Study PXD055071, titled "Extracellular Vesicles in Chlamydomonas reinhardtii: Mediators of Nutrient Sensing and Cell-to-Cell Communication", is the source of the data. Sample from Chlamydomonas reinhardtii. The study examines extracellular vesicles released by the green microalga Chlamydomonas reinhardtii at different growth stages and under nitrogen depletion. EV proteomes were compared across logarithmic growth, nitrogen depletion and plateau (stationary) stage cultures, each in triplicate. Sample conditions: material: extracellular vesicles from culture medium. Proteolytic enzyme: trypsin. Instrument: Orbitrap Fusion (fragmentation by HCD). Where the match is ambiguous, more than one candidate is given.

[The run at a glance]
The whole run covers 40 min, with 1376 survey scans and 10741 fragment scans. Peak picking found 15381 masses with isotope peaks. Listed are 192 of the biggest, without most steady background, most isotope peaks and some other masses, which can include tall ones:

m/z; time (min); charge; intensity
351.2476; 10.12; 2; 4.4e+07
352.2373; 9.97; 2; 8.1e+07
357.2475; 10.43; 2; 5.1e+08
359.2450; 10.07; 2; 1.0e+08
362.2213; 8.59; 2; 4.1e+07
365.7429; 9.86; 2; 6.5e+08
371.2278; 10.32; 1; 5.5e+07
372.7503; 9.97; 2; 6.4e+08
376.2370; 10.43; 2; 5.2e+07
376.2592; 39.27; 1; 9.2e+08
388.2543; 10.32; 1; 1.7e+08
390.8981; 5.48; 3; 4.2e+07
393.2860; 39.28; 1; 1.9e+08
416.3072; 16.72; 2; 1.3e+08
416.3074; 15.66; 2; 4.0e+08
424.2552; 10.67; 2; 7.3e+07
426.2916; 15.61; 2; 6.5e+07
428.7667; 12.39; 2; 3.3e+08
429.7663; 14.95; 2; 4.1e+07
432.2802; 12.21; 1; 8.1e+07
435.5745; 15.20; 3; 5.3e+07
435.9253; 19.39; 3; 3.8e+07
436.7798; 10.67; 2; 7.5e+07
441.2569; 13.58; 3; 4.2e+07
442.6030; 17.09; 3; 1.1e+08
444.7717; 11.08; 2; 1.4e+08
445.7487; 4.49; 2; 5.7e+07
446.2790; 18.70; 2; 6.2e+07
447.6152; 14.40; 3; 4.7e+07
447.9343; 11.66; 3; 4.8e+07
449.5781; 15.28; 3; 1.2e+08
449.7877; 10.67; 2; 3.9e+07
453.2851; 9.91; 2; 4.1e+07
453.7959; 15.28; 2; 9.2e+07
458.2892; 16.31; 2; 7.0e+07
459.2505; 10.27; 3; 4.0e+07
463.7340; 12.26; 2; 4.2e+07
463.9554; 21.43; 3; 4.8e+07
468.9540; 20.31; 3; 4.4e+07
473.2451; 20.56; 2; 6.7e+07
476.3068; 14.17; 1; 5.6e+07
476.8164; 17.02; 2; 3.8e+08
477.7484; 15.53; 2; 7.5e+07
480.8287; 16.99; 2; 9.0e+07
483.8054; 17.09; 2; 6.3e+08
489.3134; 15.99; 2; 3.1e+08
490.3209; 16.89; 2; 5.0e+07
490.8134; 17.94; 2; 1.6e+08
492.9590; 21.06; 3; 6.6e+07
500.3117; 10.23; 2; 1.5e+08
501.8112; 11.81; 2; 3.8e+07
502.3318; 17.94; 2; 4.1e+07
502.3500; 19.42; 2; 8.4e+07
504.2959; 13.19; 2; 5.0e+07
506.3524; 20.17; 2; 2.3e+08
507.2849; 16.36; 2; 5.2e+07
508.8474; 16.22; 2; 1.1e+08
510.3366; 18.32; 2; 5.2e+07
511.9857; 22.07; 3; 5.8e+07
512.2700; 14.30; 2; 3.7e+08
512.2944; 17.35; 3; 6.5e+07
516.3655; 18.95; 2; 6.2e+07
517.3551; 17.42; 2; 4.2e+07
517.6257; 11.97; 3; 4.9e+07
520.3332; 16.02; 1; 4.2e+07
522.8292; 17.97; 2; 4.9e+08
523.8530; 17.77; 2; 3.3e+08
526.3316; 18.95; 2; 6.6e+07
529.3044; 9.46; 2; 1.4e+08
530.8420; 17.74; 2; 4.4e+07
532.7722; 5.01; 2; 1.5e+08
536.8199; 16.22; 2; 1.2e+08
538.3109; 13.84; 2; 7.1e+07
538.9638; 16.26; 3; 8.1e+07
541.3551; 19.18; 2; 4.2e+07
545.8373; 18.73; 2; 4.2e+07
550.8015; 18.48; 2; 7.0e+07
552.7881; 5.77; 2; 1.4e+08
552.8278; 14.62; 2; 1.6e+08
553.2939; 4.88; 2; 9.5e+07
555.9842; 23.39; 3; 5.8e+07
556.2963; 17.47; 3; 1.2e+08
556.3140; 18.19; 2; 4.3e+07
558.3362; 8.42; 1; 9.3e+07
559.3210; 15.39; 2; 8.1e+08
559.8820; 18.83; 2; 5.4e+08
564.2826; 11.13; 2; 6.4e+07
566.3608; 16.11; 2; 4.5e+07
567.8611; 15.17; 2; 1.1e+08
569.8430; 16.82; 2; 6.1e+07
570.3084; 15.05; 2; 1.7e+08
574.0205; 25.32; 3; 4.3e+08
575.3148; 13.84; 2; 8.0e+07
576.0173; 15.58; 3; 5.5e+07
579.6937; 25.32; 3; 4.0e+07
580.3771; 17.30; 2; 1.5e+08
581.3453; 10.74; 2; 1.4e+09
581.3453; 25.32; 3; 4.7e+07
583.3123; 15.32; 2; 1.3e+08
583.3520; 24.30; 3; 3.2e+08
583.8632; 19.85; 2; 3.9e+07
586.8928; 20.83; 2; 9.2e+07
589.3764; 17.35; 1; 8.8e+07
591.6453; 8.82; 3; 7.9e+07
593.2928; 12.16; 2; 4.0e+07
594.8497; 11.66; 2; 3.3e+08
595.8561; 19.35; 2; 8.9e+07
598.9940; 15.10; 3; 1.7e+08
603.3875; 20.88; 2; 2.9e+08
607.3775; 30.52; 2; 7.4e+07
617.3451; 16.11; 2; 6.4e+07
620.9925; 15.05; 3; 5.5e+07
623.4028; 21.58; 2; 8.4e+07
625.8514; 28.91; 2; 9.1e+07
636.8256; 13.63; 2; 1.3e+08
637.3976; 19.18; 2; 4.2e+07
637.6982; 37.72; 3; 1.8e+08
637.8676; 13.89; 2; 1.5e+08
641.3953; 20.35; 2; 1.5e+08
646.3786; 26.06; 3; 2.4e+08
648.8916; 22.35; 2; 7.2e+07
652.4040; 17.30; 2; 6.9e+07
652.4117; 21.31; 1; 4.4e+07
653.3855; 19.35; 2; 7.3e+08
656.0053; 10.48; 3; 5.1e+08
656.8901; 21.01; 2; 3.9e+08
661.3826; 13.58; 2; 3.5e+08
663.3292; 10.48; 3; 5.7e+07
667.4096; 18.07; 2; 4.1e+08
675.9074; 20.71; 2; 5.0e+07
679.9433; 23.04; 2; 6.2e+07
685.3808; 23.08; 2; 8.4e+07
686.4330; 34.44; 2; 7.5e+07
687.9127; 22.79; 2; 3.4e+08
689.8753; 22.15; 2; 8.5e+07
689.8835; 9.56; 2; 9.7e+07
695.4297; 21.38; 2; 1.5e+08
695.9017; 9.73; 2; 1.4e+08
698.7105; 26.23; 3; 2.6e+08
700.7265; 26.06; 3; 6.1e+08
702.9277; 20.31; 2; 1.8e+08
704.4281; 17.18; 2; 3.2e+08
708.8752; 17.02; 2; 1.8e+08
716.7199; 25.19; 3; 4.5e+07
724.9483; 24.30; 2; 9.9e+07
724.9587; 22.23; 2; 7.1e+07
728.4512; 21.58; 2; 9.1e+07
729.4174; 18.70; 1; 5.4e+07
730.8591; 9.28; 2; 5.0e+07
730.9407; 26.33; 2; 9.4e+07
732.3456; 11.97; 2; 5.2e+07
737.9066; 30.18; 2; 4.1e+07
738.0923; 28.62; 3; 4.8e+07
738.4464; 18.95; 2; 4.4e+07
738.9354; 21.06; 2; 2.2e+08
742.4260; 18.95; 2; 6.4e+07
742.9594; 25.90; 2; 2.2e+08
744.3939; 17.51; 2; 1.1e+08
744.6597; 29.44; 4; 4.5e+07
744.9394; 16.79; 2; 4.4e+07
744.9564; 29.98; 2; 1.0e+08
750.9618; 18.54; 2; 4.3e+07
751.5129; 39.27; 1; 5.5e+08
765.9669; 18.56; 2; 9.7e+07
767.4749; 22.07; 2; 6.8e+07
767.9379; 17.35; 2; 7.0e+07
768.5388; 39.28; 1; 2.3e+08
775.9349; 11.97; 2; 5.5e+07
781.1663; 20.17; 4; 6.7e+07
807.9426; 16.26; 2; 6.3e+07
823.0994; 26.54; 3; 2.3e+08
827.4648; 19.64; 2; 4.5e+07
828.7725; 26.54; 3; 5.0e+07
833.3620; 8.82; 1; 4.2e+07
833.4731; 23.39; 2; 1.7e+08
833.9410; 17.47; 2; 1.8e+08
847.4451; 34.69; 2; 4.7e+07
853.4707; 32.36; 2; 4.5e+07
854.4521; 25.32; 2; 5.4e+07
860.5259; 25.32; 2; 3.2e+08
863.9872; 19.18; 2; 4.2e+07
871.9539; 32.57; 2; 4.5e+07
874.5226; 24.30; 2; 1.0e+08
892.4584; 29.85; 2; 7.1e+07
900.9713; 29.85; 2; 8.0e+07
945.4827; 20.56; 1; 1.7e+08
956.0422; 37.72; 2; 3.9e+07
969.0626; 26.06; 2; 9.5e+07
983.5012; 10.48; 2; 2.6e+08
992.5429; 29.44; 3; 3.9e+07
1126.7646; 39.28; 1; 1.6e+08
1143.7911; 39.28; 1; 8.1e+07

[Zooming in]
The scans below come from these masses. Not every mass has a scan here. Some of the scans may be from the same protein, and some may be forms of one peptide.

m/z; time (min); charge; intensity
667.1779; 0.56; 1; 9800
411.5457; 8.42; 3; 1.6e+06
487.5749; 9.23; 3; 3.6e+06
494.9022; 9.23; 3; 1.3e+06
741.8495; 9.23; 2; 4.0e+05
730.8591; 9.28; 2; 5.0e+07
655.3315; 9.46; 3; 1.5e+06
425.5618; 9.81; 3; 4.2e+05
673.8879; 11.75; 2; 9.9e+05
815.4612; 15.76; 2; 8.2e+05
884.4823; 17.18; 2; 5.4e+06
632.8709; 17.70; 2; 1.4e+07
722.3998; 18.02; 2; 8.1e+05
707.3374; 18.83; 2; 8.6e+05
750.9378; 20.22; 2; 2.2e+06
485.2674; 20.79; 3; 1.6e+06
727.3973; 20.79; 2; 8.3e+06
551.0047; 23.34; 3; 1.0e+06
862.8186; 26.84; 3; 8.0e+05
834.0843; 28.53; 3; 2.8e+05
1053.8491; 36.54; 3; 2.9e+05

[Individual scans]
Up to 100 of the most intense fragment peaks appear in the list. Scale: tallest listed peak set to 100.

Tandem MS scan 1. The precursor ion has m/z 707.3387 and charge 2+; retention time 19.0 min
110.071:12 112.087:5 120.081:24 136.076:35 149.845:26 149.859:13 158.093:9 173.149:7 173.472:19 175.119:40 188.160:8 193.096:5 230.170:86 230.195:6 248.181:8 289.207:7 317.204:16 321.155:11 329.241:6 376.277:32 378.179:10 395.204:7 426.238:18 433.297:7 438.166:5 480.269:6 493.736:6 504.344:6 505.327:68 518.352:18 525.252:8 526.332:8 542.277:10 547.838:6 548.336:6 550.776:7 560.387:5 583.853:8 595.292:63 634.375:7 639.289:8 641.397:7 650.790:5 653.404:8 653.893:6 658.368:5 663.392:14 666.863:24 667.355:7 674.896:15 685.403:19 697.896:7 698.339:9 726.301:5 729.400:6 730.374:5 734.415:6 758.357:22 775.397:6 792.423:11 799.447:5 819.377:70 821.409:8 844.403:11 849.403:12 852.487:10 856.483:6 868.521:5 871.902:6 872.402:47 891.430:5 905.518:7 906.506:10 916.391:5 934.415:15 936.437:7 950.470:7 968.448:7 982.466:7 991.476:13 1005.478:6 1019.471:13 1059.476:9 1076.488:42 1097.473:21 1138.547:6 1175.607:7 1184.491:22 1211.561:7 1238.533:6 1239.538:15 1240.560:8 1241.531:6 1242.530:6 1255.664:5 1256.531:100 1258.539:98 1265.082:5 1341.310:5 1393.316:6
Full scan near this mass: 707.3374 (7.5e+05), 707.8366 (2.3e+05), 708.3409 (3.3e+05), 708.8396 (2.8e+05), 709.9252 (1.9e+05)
Putative IDs: {"[+229.1629]-SYDYNFGYR": 0.99}
From: Uncharacterized protein (CHLRE_13g577352v5, A0A2K3D081)
Fragment assignments: 175.119 -> y1+, 395.204 -> y3+, 542.277 -> y4+, 819.377 -> y6+, 934.415 -> y7+, 1097.473 -> y8+, 317.204 -> b1+, 480.269 -> b2+, 595.292 -> b3+, 758.357 -> b4+, 872.402 -> b5+, 1019.471 -> b6+, 1076.488 -> b7+, 1239.538 -> b8+, 158.093 -> y1-NH3+, 321.155 -> y2-NH3+, 378.179 -> y3-NH3+, 525.252 -> y4-NH3+, 639.289 -> y5-NH3+, 916.391 -> y7-H2O+, 1059.476 -> b7-NH3+, 289.207 -> a1+, 844.403 -> a5+, 991.476 -> a6+, 1211.561 -> a8+, 698.339 -> precursor-H2O++, 112.087 -> immonium R-NH3, 120.081 -> immonium F, 136.076 -> immonium Y, 230.170 -> whole tag

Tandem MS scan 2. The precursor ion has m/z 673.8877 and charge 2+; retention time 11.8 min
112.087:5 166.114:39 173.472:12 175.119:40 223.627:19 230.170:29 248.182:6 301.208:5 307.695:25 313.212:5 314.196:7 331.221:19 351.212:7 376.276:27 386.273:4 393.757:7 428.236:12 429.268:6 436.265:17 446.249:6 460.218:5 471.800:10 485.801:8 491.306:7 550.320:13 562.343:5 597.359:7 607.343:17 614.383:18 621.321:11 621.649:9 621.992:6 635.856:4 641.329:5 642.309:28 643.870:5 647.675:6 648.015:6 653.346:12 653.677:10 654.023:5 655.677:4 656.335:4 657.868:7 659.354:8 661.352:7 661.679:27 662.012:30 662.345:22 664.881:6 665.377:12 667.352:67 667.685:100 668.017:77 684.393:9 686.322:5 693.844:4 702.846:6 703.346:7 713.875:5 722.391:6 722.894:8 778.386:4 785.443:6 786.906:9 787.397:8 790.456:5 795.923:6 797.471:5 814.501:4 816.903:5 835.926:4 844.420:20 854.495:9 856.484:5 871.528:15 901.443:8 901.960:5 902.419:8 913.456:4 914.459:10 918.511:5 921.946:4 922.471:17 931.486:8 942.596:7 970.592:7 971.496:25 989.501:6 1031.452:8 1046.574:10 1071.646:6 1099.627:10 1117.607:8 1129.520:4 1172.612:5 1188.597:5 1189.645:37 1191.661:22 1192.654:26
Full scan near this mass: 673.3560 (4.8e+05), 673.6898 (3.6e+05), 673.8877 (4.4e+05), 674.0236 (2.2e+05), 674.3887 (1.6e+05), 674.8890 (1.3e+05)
Putative IDs: {"[+229.1629]-AQQDLADK[+229.1629]": 0.90}
From: Flagellar radial spoke protein 2 (RSP2, Q6UBQ3)
Fragment assignments: 376.276 -> y1+, 491.306 -> y2+, 562.343 -> y3+, 790.456 -> y5+, 918.511 -> y6+, 1046.574 -> y7+, 301.208 -> b1+, 429.268 -> b2+, 785.443 -> b5+, 856.484 -> b6+, 971.496 -> b7+, 664.881 -> precursor-H2O++, 665.377 -> precursor-NH3++, 230.170 -> whole tag

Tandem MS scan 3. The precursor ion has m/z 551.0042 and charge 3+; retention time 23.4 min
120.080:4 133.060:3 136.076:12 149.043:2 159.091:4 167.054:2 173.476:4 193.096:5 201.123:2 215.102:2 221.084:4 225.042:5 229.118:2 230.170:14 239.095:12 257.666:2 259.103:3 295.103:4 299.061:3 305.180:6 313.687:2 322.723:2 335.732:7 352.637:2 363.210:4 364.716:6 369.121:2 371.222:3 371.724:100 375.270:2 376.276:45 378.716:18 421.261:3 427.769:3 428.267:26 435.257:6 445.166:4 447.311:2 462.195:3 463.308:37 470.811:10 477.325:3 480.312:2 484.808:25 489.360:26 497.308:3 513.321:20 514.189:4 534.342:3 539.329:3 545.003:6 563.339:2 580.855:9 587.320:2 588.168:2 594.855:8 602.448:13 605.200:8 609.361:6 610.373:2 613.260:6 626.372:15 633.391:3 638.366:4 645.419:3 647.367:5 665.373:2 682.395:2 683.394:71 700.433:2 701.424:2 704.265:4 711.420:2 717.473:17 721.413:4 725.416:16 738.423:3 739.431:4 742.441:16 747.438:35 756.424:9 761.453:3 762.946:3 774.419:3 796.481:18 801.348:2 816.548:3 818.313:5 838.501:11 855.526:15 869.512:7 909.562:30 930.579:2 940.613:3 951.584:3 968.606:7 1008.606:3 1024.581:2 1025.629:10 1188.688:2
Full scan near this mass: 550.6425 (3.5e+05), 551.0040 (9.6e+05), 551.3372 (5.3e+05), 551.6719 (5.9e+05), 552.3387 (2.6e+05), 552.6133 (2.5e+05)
Putative IDs: {"[+229.1629]-RQLDLLGYSK[+229.1629]": 0.99}
From: Uncharacterized protein (CHLRE_13g577352v5, A0A2K3D081)
Fragment assignments: 376.276 -> y1+, 463.308 -> y2+, 626.372 -> y3+, 313.687 -> y3++, 683.394 -> y4+, 796.481 -> y5+, 909.562 -> y6+, 1024.581 -> y7+, 257.666 -> b2++, 742.441 -> b4+, 371.724 -> b4++, 855.526 -> b5+, 428.267 -> b5++, 968.606 -> b6+, 484.808 -> b6++, 1025.629 -> b7+, 513.321 -> b7++, 1188.688 -> b8+, 594.855 -> b8++, 638.366 -> b9++, 305.180 -> y3-NH3++, 497.308 -> b2-NH3+, 725.416 -> b4-NH3+, 363.210 -> b4-NH3++, 838.501 -> b5-NH3+, 951.584 -> b6-NH3+, 1008.606 -> b7-NH3+, 940.613 -> a6+, 545.003 -> precursor-H2O+++, 201.123 -> internal LD-CO, 229.118 -> internal LD, 136.076 -> immonium Y, 230.170 -> whole tag

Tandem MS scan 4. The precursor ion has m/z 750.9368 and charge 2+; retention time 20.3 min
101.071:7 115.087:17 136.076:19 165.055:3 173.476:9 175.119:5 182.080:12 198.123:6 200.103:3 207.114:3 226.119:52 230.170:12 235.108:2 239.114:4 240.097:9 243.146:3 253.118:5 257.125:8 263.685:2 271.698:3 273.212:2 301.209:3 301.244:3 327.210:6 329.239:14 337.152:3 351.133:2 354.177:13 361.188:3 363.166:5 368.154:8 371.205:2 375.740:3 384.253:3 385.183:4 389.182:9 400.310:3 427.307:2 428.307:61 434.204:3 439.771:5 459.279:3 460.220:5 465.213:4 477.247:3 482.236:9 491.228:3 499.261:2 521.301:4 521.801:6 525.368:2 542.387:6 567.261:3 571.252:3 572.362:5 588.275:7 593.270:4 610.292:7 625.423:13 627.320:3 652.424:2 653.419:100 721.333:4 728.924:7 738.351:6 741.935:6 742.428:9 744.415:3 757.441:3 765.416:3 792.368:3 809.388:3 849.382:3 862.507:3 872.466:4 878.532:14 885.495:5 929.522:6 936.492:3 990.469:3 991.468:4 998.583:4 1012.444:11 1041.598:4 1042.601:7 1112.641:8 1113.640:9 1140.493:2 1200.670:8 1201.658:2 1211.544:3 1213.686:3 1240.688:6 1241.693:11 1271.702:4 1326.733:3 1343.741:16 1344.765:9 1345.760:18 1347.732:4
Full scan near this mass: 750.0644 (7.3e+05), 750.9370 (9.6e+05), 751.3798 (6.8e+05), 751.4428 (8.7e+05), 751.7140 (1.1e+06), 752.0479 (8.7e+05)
Putative IDs: {"[+229.1629]-AGTIGQQLNTLR": 0.90}
From: FAD-binding PCMH-type domain-containing protein (CHLRE_03g177600v5, A0A2K3DXI0)
Fragment assignments: 175.119 -> y1+, 929.522 -> y8+, 1042.601 -> y9+, 521.801 -> y9++, 1200.670 -> y11+, 301.209 -> b1+, 459.279 -> b3+, 572.362 -> b4+, 757.441 -> b6+, 885.495 -> b7+, 998.583 -> b8+, 1112.641 -> b9+, 1213.686 -> b10+, 1326.733 -> b11+, 273.212 -> a1+, 741.935 -> precursor-H2O++, 742.428 -> precursor-NH3++, 101.071 -> immonium Q, 230.170 -> whole tag, 1113.640 -> b9+ iso1

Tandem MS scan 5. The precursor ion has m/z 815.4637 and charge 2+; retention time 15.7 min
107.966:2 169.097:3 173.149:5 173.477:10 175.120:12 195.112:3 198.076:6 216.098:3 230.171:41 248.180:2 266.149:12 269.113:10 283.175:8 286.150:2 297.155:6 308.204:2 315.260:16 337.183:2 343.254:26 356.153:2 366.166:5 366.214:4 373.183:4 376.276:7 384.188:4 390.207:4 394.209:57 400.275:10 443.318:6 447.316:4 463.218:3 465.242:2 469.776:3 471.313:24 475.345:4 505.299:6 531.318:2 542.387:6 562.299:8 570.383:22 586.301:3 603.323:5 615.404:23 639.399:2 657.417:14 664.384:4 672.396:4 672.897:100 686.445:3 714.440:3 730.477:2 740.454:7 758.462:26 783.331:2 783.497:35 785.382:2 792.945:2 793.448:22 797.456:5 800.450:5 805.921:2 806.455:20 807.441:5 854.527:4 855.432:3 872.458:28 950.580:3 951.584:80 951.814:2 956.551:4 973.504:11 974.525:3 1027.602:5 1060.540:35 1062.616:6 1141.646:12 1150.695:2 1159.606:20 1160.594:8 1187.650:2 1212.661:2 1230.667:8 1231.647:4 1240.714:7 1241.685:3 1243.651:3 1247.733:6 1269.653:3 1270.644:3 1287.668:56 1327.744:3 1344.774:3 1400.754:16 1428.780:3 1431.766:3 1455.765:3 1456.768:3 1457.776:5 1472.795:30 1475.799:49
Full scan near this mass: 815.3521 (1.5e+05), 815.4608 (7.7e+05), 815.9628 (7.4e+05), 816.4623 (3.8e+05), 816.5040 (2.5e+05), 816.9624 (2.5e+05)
Putative IDs: {"[+229.1629]-IGAVSTPTANVSQR": 0.99}
From: RNA helicase (CHLRE_03g158750v5, A0A2K3DW82)
Fragment assignments: 175.120 -> y1+, 390.207 -> y3+, 603.323 -> y5+, 872.458 -> y8+, 973.504 -> y9+, 1060.540 -> y10+, 1159.606 -> y11+, 1287.668 -> y13+, 343.254 -> b1+, 400.275 -> b2+, 471.313 -> b3+, 570.383 -> b4+, 657.417 -> b5+, 758.462 -> b6+, 956.551 -> b8+, 1027.602 -> b9+, 1141.646 -> b10+, 1240.714 -> b11+, 1327.744 -> b12+, 286.150 -> y2-NH3+, 373.183 -> y3-NH3+, 586.301 -> y5-NH3+, 855.432 -> y8-NH3+, 1269.653 -> y13-H2O+, 1270.644 -> y13-NH3+, 639.399 -> b5-H2O+, 740.454 -> b6-H2O+, 315.260 -> a1+, 443.318 -> a3+, 542.387 -> a4+, 806.455 -> precursor-H2O++, 384.188 -> internal PTAN, 230.171 -> whole tag

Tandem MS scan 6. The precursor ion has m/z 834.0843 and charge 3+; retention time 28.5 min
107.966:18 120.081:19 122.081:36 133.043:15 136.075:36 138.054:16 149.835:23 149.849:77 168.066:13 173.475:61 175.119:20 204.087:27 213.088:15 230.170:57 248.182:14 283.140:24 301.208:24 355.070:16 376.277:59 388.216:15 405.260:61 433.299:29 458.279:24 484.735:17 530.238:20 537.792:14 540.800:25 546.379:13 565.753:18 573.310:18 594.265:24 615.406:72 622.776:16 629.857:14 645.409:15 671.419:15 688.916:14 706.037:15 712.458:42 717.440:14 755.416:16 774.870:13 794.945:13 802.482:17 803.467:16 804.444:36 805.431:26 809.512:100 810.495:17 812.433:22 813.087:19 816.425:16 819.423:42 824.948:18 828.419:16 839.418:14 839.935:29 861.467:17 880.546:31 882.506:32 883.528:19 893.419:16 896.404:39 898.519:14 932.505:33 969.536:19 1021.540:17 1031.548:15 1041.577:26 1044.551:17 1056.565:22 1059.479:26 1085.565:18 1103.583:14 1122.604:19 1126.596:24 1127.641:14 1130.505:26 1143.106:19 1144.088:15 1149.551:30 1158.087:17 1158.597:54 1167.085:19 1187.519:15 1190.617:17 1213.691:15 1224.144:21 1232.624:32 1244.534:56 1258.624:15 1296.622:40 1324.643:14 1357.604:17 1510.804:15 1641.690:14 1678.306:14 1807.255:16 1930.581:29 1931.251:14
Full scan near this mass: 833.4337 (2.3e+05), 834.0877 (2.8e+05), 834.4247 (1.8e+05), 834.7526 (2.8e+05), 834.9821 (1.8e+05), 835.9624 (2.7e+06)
Putative IDs: no reliable match

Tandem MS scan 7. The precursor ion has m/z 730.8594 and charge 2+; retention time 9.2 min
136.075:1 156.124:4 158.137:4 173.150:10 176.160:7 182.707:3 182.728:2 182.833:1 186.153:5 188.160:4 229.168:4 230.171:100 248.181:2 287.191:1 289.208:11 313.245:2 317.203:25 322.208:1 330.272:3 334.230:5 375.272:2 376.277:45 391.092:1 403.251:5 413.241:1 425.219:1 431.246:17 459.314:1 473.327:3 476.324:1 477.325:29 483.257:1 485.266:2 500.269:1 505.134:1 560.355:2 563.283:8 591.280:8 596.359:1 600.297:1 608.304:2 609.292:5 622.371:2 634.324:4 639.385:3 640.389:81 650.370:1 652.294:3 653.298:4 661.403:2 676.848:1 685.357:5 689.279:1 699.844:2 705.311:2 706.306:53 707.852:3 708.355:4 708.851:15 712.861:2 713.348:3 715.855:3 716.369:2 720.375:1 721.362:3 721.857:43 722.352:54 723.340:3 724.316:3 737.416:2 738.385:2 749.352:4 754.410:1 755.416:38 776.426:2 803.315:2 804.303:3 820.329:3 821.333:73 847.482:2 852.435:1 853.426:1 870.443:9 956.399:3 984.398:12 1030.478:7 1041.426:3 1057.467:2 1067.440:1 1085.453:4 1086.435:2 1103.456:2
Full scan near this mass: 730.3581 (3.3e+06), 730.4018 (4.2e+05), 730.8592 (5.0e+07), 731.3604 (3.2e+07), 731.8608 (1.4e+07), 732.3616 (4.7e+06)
Putative IDs: {"[+229.1629]-SNC[+57.0215]DDYTK[+229.1629]": 0.99}
From: Uncharacterized protein (CHLRE_13g577352v5, A0A2K3D081)
Fragment assignments: 376.277 -> y1+, 477.325 -> y2+, 640.389 -> y3+, 755.416 -> y4+, 870.443 -> y5+, 1030.478 -> y6+, 317.203 -> b1+, 431.246 -> b2+, 591.280 -> b3+, 706.306 -> b4+, 821.333 -> b5+, 984.398 -> b6+, 1085.453 -> b7+, 459.314 -> y2-H2O+, 738.385 -> y4-NH3+, 852.435 -> y5-H2O+, 853.426 -> y5-NH3+, 413.241 -> b2-H2O+, 689.279 -> b4-NH3+, 803.315 -> b5-H2O+, 804.303 -> b5-NH3+, 1067.440 -> b7-H2O+, 289.208 -> a1+, 403.251 -> a2+, 563.283 -> a3+, 956.399 -> a6+, 721.857 -> precursor-H2O++, 722.352 -> precursor-NH3++, 391.092 -> internal C[+57.0215]DD, 505.134 -> internal NC[+57.0215]DD, 136.075 -> immonium Y, 230.171 -> whole tag

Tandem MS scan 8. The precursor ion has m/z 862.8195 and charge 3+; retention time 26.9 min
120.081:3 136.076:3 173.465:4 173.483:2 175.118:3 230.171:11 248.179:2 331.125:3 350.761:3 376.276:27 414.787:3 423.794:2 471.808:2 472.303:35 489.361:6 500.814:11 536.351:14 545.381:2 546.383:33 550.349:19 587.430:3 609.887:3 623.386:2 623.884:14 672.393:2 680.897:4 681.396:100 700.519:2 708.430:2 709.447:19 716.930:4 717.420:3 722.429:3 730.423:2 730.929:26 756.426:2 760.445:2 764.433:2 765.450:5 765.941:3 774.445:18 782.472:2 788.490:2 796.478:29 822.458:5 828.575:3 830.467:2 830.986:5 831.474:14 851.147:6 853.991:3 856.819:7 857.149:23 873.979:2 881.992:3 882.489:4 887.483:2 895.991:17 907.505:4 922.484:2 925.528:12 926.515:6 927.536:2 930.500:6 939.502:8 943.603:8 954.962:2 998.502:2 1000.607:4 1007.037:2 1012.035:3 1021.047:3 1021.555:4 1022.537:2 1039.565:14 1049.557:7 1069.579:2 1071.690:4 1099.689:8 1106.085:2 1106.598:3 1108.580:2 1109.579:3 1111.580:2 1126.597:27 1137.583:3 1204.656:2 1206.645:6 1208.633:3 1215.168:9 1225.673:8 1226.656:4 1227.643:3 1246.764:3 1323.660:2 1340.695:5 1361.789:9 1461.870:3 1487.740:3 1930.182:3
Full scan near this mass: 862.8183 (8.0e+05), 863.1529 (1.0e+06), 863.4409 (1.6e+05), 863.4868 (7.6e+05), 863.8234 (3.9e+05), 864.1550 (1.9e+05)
Putative IDs: {"[+229.1629]-K[+229.1629]IQDGVFDVSNESYGIK[+229.1629]": 0.99}
From: GTP-binding protein YPTC4 (YPTC4, Q39570)
Fragment assignments: 376.276 -> y1+, 489.361 -> y2+, 546.383 -> y3+, 709.447 -> y4+, 796.478 -> y5+, 925.528 -> y6+, 1039.565 -> y7+, 1126.597 -> y8+, 1225.673 -> y9+, 1340.695 -> y10+, 587.430 -> b1+, 700.519 -> b2+, 350.761 -> b2++, 828.575 -> b3+, 414.787 -> b3++, 943.603 -> b4+, 472.303 -> b4++, 500.814 -> b5++, 1099.689 -> b6+, 550.349 -> b6++, 1246.764 -> b7+, 623.884 -> b7++, 1361.789 -> b8+, 681.396 -> b8++, 730.929 -> b9++, 774.445 -> b10++, 831.474 -> b11++, 895.991 -> b12++, 939.502 -> b13++, 1021.047 -> b14++, 1049.557 -> b15++, 1106.085 -> b16++, 907.505 -> y6-H2O+, 1021.555 -> y7-H2O+, 1022.537 -> y7-NH3+, 1108.580 -> y8-H2O+, 1109.579 -> y8-NH3+, 1208.633 -> y9-NH3+, 1323.660 -> y10-NH3+, 672.393 -> b8-H2O++, 765.450 -> b10-H2O++, 765.941 -> b10-NH3++, 822.458 -> b11-H2O++, 887.483 -> b12-NH3++, 930.500 -> b13-H2O++, 1012.035 -> b14-H2O++, 1071.690 -> a6+, 856.819 -> precursor-H2O+++, 857.149 -> precursor-NH3+++, 331.125 -> internal SNE, 120.081 -> immonium F, 136.076 -> immonium Y, 230.171 -> whole tag

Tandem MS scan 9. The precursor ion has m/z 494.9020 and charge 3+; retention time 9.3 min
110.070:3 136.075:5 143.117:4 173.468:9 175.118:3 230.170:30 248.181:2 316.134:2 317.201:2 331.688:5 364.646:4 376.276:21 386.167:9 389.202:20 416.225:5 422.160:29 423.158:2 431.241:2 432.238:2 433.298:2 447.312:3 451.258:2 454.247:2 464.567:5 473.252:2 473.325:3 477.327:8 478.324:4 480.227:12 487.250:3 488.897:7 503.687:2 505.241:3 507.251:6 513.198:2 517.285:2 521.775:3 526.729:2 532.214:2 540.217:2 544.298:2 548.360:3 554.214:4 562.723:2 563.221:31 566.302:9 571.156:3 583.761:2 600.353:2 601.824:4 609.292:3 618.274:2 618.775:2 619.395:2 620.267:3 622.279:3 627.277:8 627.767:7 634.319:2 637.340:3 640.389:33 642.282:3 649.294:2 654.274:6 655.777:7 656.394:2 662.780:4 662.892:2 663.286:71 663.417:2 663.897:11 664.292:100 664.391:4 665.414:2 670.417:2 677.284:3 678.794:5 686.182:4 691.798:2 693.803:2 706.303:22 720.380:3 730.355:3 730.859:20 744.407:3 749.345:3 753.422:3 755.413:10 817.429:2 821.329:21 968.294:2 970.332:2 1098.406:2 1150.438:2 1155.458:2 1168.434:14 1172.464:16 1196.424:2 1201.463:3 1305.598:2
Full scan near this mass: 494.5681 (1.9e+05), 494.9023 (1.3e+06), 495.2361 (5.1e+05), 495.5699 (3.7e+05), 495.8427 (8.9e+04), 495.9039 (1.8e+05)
Compared with scan 7, this peptide measures about 21.98 Da heavier. The peaks in common include scan 7's b1+, b2+, b4+, y1+, y2+ and y3+.
Putative IDs: {"[+229.1629]-SNC[+57.0215]DDYTK[+229.1629] + a sodium ion in place of a proton (+21.982 Da) (site open)": 0.90}
From: Uncharacterized protein (CHLRE_13g577352v5, A0A2K3D081)
Fragment assignments: 376.276 -> y1+, 477.327 -> y2+, 640.389 -> y3+, 389.202 -> y4++, 526.729 -> y6++, 583.761 -> y7++, 317.201 -> b1+, 431.241 -> b2+, 706.303 -> b4+, 488.897 -> precursor-H2O+++, 136.075 -> immonium Y, 230.170 -> whole tag

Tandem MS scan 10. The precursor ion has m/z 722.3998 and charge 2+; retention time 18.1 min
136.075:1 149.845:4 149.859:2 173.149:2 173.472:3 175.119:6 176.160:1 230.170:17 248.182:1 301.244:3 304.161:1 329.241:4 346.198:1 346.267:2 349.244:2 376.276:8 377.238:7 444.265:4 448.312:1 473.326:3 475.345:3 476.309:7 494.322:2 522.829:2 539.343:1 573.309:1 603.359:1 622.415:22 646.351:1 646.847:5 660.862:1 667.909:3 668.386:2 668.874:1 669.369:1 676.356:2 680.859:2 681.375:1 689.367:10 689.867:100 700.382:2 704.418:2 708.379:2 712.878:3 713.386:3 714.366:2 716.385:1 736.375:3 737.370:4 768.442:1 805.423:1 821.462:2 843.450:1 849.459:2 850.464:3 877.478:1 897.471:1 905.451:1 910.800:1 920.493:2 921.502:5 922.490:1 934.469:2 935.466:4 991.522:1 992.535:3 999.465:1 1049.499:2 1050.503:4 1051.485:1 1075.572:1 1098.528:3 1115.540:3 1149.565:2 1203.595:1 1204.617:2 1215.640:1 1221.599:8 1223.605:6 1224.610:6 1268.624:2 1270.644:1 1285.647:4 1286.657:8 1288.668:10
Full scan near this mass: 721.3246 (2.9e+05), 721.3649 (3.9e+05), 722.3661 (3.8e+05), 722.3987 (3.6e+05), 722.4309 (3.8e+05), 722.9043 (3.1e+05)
Putative IDs: {"[+229.1629]-VW[+31.9898]EQTYK[+229.1629]": 0.40}
From: Uncharacterized protein (CHLRE_13g577352v5, A0A2K3D081), if the peptide is right
Fragment assignments: 376.276 -> y1+, 539.343 -> y2+, 768.442 -> y4+, 897.471 -> y5+, 1115.540 -> y6+, 329.241 -> b1+, 676.356 -> b3+, 905.451 -> b5+, 1098.528 -> y6-NH3+, 1050.503 -> b6-H2O+, 1051.485 -> b6-NH3+, 301.244 -> a1+, 713.386 -> precursor-H2O++, 136.075 -> immonium Y, 230.170 -> whole tag

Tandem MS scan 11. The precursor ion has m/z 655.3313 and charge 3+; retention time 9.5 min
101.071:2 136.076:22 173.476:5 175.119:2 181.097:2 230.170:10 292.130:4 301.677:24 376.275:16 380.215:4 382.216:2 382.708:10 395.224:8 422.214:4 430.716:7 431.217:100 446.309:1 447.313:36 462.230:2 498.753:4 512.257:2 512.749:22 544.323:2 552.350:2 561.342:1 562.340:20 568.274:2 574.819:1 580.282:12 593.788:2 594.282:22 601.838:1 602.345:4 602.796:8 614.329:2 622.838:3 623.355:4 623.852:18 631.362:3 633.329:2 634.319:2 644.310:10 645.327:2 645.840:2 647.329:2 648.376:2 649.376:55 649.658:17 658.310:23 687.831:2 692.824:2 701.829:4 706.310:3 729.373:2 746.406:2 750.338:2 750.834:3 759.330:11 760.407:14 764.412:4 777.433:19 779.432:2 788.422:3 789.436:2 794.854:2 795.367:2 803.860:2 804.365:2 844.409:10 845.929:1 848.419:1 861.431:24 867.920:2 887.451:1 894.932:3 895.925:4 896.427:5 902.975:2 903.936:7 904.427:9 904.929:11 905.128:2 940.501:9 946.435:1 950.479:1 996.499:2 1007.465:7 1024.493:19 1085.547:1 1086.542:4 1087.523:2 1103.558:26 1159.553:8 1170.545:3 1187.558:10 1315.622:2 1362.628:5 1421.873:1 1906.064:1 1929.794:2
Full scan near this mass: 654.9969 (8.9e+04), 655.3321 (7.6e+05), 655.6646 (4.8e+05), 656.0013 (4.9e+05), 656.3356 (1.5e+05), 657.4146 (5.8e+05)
Putative IDs: {"[+229.1629]-RTDSGN[+0.9840]YYQSDAK[+229.1629]": 0.99}
From: Uncharacterized protein (CHLRE_13g577352v5, A0A2K3D081)
Fragment assignments: 376.275 -> y1+, 447.313 -> y2+, 562.340 -> y3+, 649.376 -> y4+, 777.433 -> y5+, 940.501 -> y6+, 1103.558 -> y7+, 1362.628 -> y10+, 602.345 -> b3+, 301.677 -> b3++, 746.406 -> b5+, 861.431 -> b6+, 431.217 -> b6++, 1024.493 -> b7+, 512.749 -> b7++, 1187.558 -> b8+, 594.282 -> b8++, 1315.622 -> b9+, 658.310 -> b9++, 701.829 -> b10++, 759.330 -> b11++, 794.854 -> b12++, 544.323 -> y3-H2O+, 631.362 -> y4-H2O+, 760.407 -> y5-NH3+, 380.215 -> y5-H2O++, 462.230 -> y6-NH3++, 1085.547 -> y7-H2O+, 1086.542 -> y7-NH3+, 729.373 -> b5-NH3+, 844.409 -> b6-NH3+, 422.214 -> b6-H2O++, 1007.465 -> b7-NH3+, 1170.545 -> b8-NH3+, 692.824 -> b10-H2O++, 750.338 -> b11-H2O++, 750.834 -> b11-NH3++, 996.499 -> a7+, 1159.553 -> a8+, 649.658 -> precursor-NH3+++, 292.130 -> internal YQ, 101.071 -> immonium Q, 136.076 -> immonium Y, 230.170 -> whole tag

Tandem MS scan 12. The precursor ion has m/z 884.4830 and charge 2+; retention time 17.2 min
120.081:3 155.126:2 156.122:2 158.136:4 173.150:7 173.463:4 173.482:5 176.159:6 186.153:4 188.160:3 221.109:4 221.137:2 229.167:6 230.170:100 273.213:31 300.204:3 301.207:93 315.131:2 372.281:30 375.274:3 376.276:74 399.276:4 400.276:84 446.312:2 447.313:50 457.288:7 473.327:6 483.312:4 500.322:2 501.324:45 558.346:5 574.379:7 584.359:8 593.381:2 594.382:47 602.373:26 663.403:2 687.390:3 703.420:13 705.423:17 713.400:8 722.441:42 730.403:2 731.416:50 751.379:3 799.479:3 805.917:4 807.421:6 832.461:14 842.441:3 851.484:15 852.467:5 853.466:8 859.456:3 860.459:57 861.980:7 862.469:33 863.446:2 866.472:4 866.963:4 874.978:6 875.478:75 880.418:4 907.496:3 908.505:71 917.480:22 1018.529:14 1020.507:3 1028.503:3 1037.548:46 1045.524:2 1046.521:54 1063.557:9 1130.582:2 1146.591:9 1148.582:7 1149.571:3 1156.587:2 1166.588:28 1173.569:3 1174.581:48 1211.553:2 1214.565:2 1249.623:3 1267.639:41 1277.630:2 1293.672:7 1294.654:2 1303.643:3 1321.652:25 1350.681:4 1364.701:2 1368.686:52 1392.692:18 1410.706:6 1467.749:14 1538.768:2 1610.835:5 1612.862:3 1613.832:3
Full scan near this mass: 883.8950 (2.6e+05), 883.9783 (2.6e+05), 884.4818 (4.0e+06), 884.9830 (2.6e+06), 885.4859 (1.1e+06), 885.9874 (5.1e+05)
Putative IDs: {"[+229.1629]-AVTTEEGEQFAK[+229.1629]": 0.99}
From: GTP-binding protein YPTC4 (YPTC4, Q39570)
Fragment assignments: 376.276 -> y1+, 447.313 -> y2+, 594.382 -> y3+, 722.441 -> y4+, 851.484 -> y5+, 908.505 -> y6+, 1037.548 -> y7+, 1166.588 -> y8+, 1267.639 -> y9+, 1368.686 -> y10+, 1467.749 -> y11+, 301.207 -> b1+, 400.276 -> b2+, 501.324 -> b3+, 602.373 -> b4+, 731.416 -> b5+, 860.459 -> b6+, 917.480 -> b7+, 1046.521 -> b8+, 1174.581 -> b9+, 1321.652 -> b10+, 1392.692 -> b11+, 1148.582 -> y8-H2O+, 1149.571 -> y8-NH3+, 1249.623 -> y9-H2O+, 1350.681 -> y10-H2O+, 483.312 -> b3-H2O+, 584.359 -> b4-H2O+, 713.400 -> b5-H2O+, 842.441 -> b6-H2O+, 1028.503 -> b8-H2O+, 1303.643 -> b10-H2O+, 273.213 -> a1+, 372.281 -> a2+, 473.327 -> a3+, 574.379 -> a4+, 703.420 -> a5+, 832.461 -> a6+, 1018.529 -> a8+, 1146.591 -> a9+, 1364.701 -> a11+, 875.478 -> precursor-H2O++, 315.131 -> internal GEQ, 120.081 -> immonium F, 230.170 -> whole tag

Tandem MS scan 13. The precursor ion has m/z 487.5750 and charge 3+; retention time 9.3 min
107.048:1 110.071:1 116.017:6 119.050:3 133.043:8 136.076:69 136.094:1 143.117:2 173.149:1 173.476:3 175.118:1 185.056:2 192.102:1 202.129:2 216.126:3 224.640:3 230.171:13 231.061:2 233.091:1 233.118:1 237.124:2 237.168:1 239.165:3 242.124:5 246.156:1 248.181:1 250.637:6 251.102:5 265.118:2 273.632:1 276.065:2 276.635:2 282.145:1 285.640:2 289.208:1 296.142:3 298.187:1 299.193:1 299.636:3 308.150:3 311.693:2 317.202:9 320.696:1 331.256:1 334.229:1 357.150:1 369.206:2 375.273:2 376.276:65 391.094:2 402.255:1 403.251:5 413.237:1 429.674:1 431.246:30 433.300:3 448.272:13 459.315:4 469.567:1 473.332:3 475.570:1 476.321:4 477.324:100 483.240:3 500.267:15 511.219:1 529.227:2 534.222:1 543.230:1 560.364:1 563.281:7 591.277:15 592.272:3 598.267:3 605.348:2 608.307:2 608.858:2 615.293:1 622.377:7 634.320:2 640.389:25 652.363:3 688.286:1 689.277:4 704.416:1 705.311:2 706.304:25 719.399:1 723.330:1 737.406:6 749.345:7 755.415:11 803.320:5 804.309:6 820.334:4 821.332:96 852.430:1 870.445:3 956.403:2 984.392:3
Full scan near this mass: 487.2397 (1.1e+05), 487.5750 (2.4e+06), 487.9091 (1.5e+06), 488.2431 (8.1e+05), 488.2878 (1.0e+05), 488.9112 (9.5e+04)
Same neutral mass as scan 7, at another charge and at about the same time. Recurring here: that scan's b4+, b5+, b6+, y1+, y2+, y3+, y4+ and y5+.
Putative IDs: {"[+229.1629]-SNC[+57.0215]DDYTK[+229.1629]": 0.99}
From: Uncharacterized protein (CHLRE_13g577352v5, A0A2K3D081)
Fragment assignments: 376.276 -> y1+, 477.324 -> y2+, 239.165 -> y2++, 640.389 -> y3+, 320.696 -> y3++, 755.415 -> y4+, 870.445 -> y5+, 317.202 -> b1+, 431.246 -> b2+, 591.277 -> b3+, 706.304 -> b4+, 821.332 -> b5+, 984.392 -> b6+, 459.315 -> y2-H2O+, 622.377 -> y3-H2O+, 311.693 -> y3-H2O++, 737.406 -> y4-H2O+, 369.206 -> y4-H2O++, 852.430 -> y5-H2O+, 413.237 -> b2-H2O+, 689.277 -> b4-NH3+, 803.320 -> b5-H2O+, 804.309 -> b5-NH3+, 289.208 -> a1+, 403.251 -> a2+, 563.281 -> a3+, 956.403 -> a6+, 231.061 -> internal DD, 237.124 -> internal YT-CO, 265.118 -> internal YT, 276.065 -> internal C[+57.0215]D, 391.094 -> internal C[+57.0215]DD, 133.043 -> immonium C(cam), 136.076 -> immonium Y, 230.171 -> whole tag

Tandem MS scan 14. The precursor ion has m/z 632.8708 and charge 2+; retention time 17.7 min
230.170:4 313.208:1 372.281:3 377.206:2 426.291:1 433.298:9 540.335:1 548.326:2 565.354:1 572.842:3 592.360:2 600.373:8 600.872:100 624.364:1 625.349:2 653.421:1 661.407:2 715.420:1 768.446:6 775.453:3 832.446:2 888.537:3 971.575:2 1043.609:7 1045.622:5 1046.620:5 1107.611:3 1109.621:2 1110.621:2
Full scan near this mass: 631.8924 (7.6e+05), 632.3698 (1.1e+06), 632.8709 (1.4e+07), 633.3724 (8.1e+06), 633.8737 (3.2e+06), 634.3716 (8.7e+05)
Putative IDs: {"[+229.1629]-M[+15.9949]INIDGK[+229.1629]": 0.90}
From: GTP-binding protein YPTC4 (YPTC4, Q39570)
Fragment assignments: 433.298 -> y2+, 548.326 -> y3+, 661.407 -> y4+, 775.453 -> y5+, 888.537 -> y6+, 377.206 -> b1+, 832.446 -> b5+, 426.291 -> b2-CH4SO+, 540.335 -> b3-CH4SO+, 653.421 -> b4-CH4SO+, 768.446 -> b5-CH4SO+, 600.872 -> precursor-CH4SO++, 624.364 -> precursor-NH3++, 230.170 -> whole tag

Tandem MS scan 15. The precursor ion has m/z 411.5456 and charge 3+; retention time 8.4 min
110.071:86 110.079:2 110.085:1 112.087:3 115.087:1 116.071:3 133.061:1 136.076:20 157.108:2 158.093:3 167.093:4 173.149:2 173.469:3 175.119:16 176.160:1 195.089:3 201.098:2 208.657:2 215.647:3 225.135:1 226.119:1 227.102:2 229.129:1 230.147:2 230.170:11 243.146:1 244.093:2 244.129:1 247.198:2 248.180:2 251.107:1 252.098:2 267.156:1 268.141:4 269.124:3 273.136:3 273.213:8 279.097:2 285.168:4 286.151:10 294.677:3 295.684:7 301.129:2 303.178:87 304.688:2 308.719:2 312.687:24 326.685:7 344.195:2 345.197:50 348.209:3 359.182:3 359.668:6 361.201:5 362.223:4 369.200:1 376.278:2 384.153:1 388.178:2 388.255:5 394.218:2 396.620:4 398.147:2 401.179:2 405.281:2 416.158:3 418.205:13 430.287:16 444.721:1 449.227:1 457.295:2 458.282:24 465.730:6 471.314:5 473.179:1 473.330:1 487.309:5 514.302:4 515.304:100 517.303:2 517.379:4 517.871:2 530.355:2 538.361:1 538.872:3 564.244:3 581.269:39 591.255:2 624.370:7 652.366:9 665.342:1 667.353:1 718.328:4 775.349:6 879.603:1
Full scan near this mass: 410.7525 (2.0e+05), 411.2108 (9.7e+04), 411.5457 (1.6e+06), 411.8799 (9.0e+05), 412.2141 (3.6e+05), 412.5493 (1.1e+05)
Putative IDs: {"[+229.1629]-DIGHYN[+0.9840]QR": 0.99}
From: Uncharacterized protein (CHLRE_13g577352v5, A0A2K3D081)
Fragment assignments: 175.119 -> y1+, 303.178 -> y2+, 418.205 -> y3+, 581.269 -> y4+, 718.328 -> y5+, 359.668 -> y5++, 775.349 -> y6+, 388.178 -> y6++, 444.721 -> y7++, 345.197 -> b1+, 458.282 -> b2+, 515.304 -> b3+, 652.366 -> b4+, 326.685 -> b4++, 465.730 -> b6++, 157.108 -> y1-H2O+, 158.093 -> y1-NH3+, 285.168 -> y2-H2O+, 286.151 -> y2-NH3+, 401.179 -> y3-NH3+, 564.244 -> y4-NH3+, 430.287 -> a2+, 487.309 -> a3+, 624.370 -> a4+, 167.093 -> internal GH-CO, 195.089 -> internal GH, 244.093 -> internal N[+0.9840]Q, 273.136 -> internal HY-CO, 279.097 -> internal YN[+0.9840], 301.129 -> internal HY, 416.158 -> internal HYN[+0.9840], 473.179 -> internal GHYN[+0.9840], 110.071 -> immonium H, 112.087 -> immonium R-NH3, 136.076 -> immonium Y, 230.170 -> whole tag

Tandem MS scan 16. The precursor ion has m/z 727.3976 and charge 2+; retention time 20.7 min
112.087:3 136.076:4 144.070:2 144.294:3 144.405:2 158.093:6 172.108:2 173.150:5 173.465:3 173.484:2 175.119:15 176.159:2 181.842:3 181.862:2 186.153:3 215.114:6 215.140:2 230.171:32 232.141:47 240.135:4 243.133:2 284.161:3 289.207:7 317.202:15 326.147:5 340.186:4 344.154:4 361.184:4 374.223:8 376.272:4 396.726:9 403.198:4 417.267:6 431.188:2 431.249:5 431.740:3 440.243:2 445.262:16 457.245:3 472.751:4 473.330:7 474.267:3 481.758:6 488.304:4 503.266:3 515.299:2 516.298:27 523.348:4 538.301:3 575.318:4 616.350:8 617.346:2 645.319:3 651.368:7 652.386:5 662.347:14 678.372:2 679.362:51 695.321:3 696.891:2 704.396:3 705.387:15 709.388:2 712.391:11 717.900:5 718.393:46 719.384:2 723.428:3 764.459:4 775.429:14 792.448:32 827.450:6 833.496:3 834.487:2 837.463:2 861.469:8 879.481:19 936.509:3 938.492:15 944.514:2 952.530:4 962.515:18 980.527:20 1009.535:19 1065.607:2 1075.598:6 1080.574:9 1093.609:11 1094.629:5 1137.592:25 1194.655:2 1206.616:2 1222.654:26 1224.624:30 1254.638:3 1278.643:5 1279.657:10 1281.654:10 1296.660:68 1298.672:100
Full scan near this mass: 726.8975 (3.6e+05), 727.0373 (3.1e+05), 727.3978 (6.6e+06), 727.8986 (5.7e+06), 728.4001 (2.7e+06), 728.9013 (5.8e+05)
Putative IDs: {"[+229.1629]-SGAAYISTLEGR": 0.99}
From: folate gamma-glutamyl hydrolase (CHLRE_06g275050v5, A8HVE0)
Fragment assignments: 175.119 -> y1+, 232.141 -> y2+, 361.184 -> y3+, 474.267 -> y4+, 575.318 -> y5+, 662.347 -> y6+, 775.429 -> y7+, 938.492 -> y8+, 1009.535 -> y9+, 1080.574 -> y10+, 1137.592 -> y11+, 317.202 -> b1+, 374.223 -> b2+, 445.262 -> b3+, 516.298 -> b4+, 679.362 -> b5+, 792.448 -> b6+, 879.481 -> b7+, 980.527 -> b8+, 1093.609 -> b9+, 1222.654 -> b10+, 158.093 -> y1-NH3+, 215.114 -> y2-NH3+, 344.154 -> y3-NH3+, 457.245 -> y4-NH3+, 645.319 -> y6-NH3+, 861.469 -> b7-H2O+, 962.515 -> b8-H2O+, 1075.598 -> b9-H2O+, 289.207 -> a1+, 417.267 -> a3+, 488.304 -> a4+, 651.368 -> a5+, 952.530 -> a8+, 1194.655 -> a10+, 718.393 -> precursor-H2O++, 215.140 -> internal TL, 243.133 -> internal LE, 112.087 -> immonium R-NH3, 136.076 -> immonium Y, 230.171 -> whole tag
Likely also present: [+229.1629]-DGTLPNPDSTDNAEFK[+229.1629], charge 3, m/z 727.04; its peaks: 503.266 -> b3+, 523.348 -> y2+, 616.350 -> b4+, 652.386 -> y3+, 723.428 -> y4+, 827.450 -> b6+, 837.463 -> y5+

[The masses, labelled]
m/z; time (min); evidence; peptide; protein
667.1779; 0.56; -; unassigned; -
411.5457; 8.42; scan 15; [+229.1629]-DIGHYN[+0.9840]QR; Uncharacterized protein (A0A2K3D081)
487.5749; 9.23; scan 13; [+229.1629]-SNC[+57.0215]DDYTK[+229.1629]; Uncharacterized protein (A0A2K3D081)
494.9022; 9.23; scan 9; [+229.1629]-SNC[+57.0215]DDYTK[+229.1629] and a sodium ion in place of a proton (+21.982 Da), position not fixed by the fragments; Uncharacterized protein (A0A2K3D081)
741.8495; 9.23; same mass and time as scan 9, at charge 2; [+229.1629]-SNC[+57.0215]DDYTK[+229.1629], carrying a sodium ion in place of a proton (+21.982 Da) at an undetermined site; Uncharacterized protein (A0A2K3D081)
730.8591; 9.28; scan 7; [+229.1629]-SNC[+57.0215]DDYTK[+229.1629]; Uncharacterized protein (A0A2K3D081)
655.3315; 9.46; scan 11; [+229.1629]-RTDSGN[+0.9840]YYQSDAK[+229.1629]; Uncharacterized protein (A0A2K3D081)
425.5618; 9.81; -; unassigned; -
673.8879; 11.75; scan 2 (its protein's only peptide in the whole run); [+229.1629]-AQQDLADK[+229.1629]; RSP2 (rests on one peptide)
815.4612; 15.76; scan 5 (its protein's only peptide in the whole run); [+229.1629]-IGAVSTPTANVSQR; RNA helicase (A0A2K3DW82) (rests on one peptide)
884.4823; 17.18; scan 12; [+229.1629]-AVTTEEGEQFAK[+229.1629]; YPTC4
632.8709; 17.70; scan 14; [+229.1629]-M[+15.9949]INIDGK[+229.1629]; YPTC4
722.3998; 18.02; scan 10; [+229.1629]-VW[+31.9898]EQTYK[+229.1629] (only a guess); Uncharacterized protein (A0A2K3D081), if the peptide is right
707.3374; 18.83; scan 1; [+229.1629]-SYDYNFGYR; Uncharacterized protein (A0A2K3D081)
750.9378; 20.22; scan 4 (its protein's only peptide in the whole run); [+229.1629]-AGTIGQQLNTLR; FAD-binding PCMH-type domain-containing protein (A0A2K3DXI0) (rests on one peptide)
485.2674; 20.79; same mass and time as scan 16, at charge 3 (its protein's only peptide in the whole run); [+229.1629]-SGAAYISTLEGR; folate gamma-glutamyl hydrolase (A8HVE0) (rests on one peptide)
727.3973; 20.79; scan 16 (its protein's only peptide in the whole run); [+229.1629]-SGAAYISTLEGR; folate gamma-glutamyl hydrolase (A8HVE0) (rests on one peptide)
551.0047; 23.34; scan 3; [+229.1629]-RQLDLLGYSK[+229.1629]; Uncharacterized protein (A0A2K3D081)
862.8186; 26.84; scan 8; [+229.1629]-K[+229.1629]IQDGVFDVSNESYGIK[+229.1629]; YPTC4
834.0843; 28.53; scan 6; unassigned; -
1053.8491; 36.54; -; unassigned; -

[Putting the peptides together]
- Scans 1, 3, 7, 9, 11, 13 and 15: 5 peptides of Uncharacterized protein (CHLRE_13g577352v5, A0A2K3D081). These scans cover residues 607-619, 622-631, 634-650 and 1414-1421 of its 1765 residues. Scan 10 may belong here too.
- Scans 8, 12 and 14: 3 peptides of GTP-binding protein YPTC4 (YPTC4, Q39570). These scans cover residues 47-53, 128-139 and 170-186 of its 213 residues.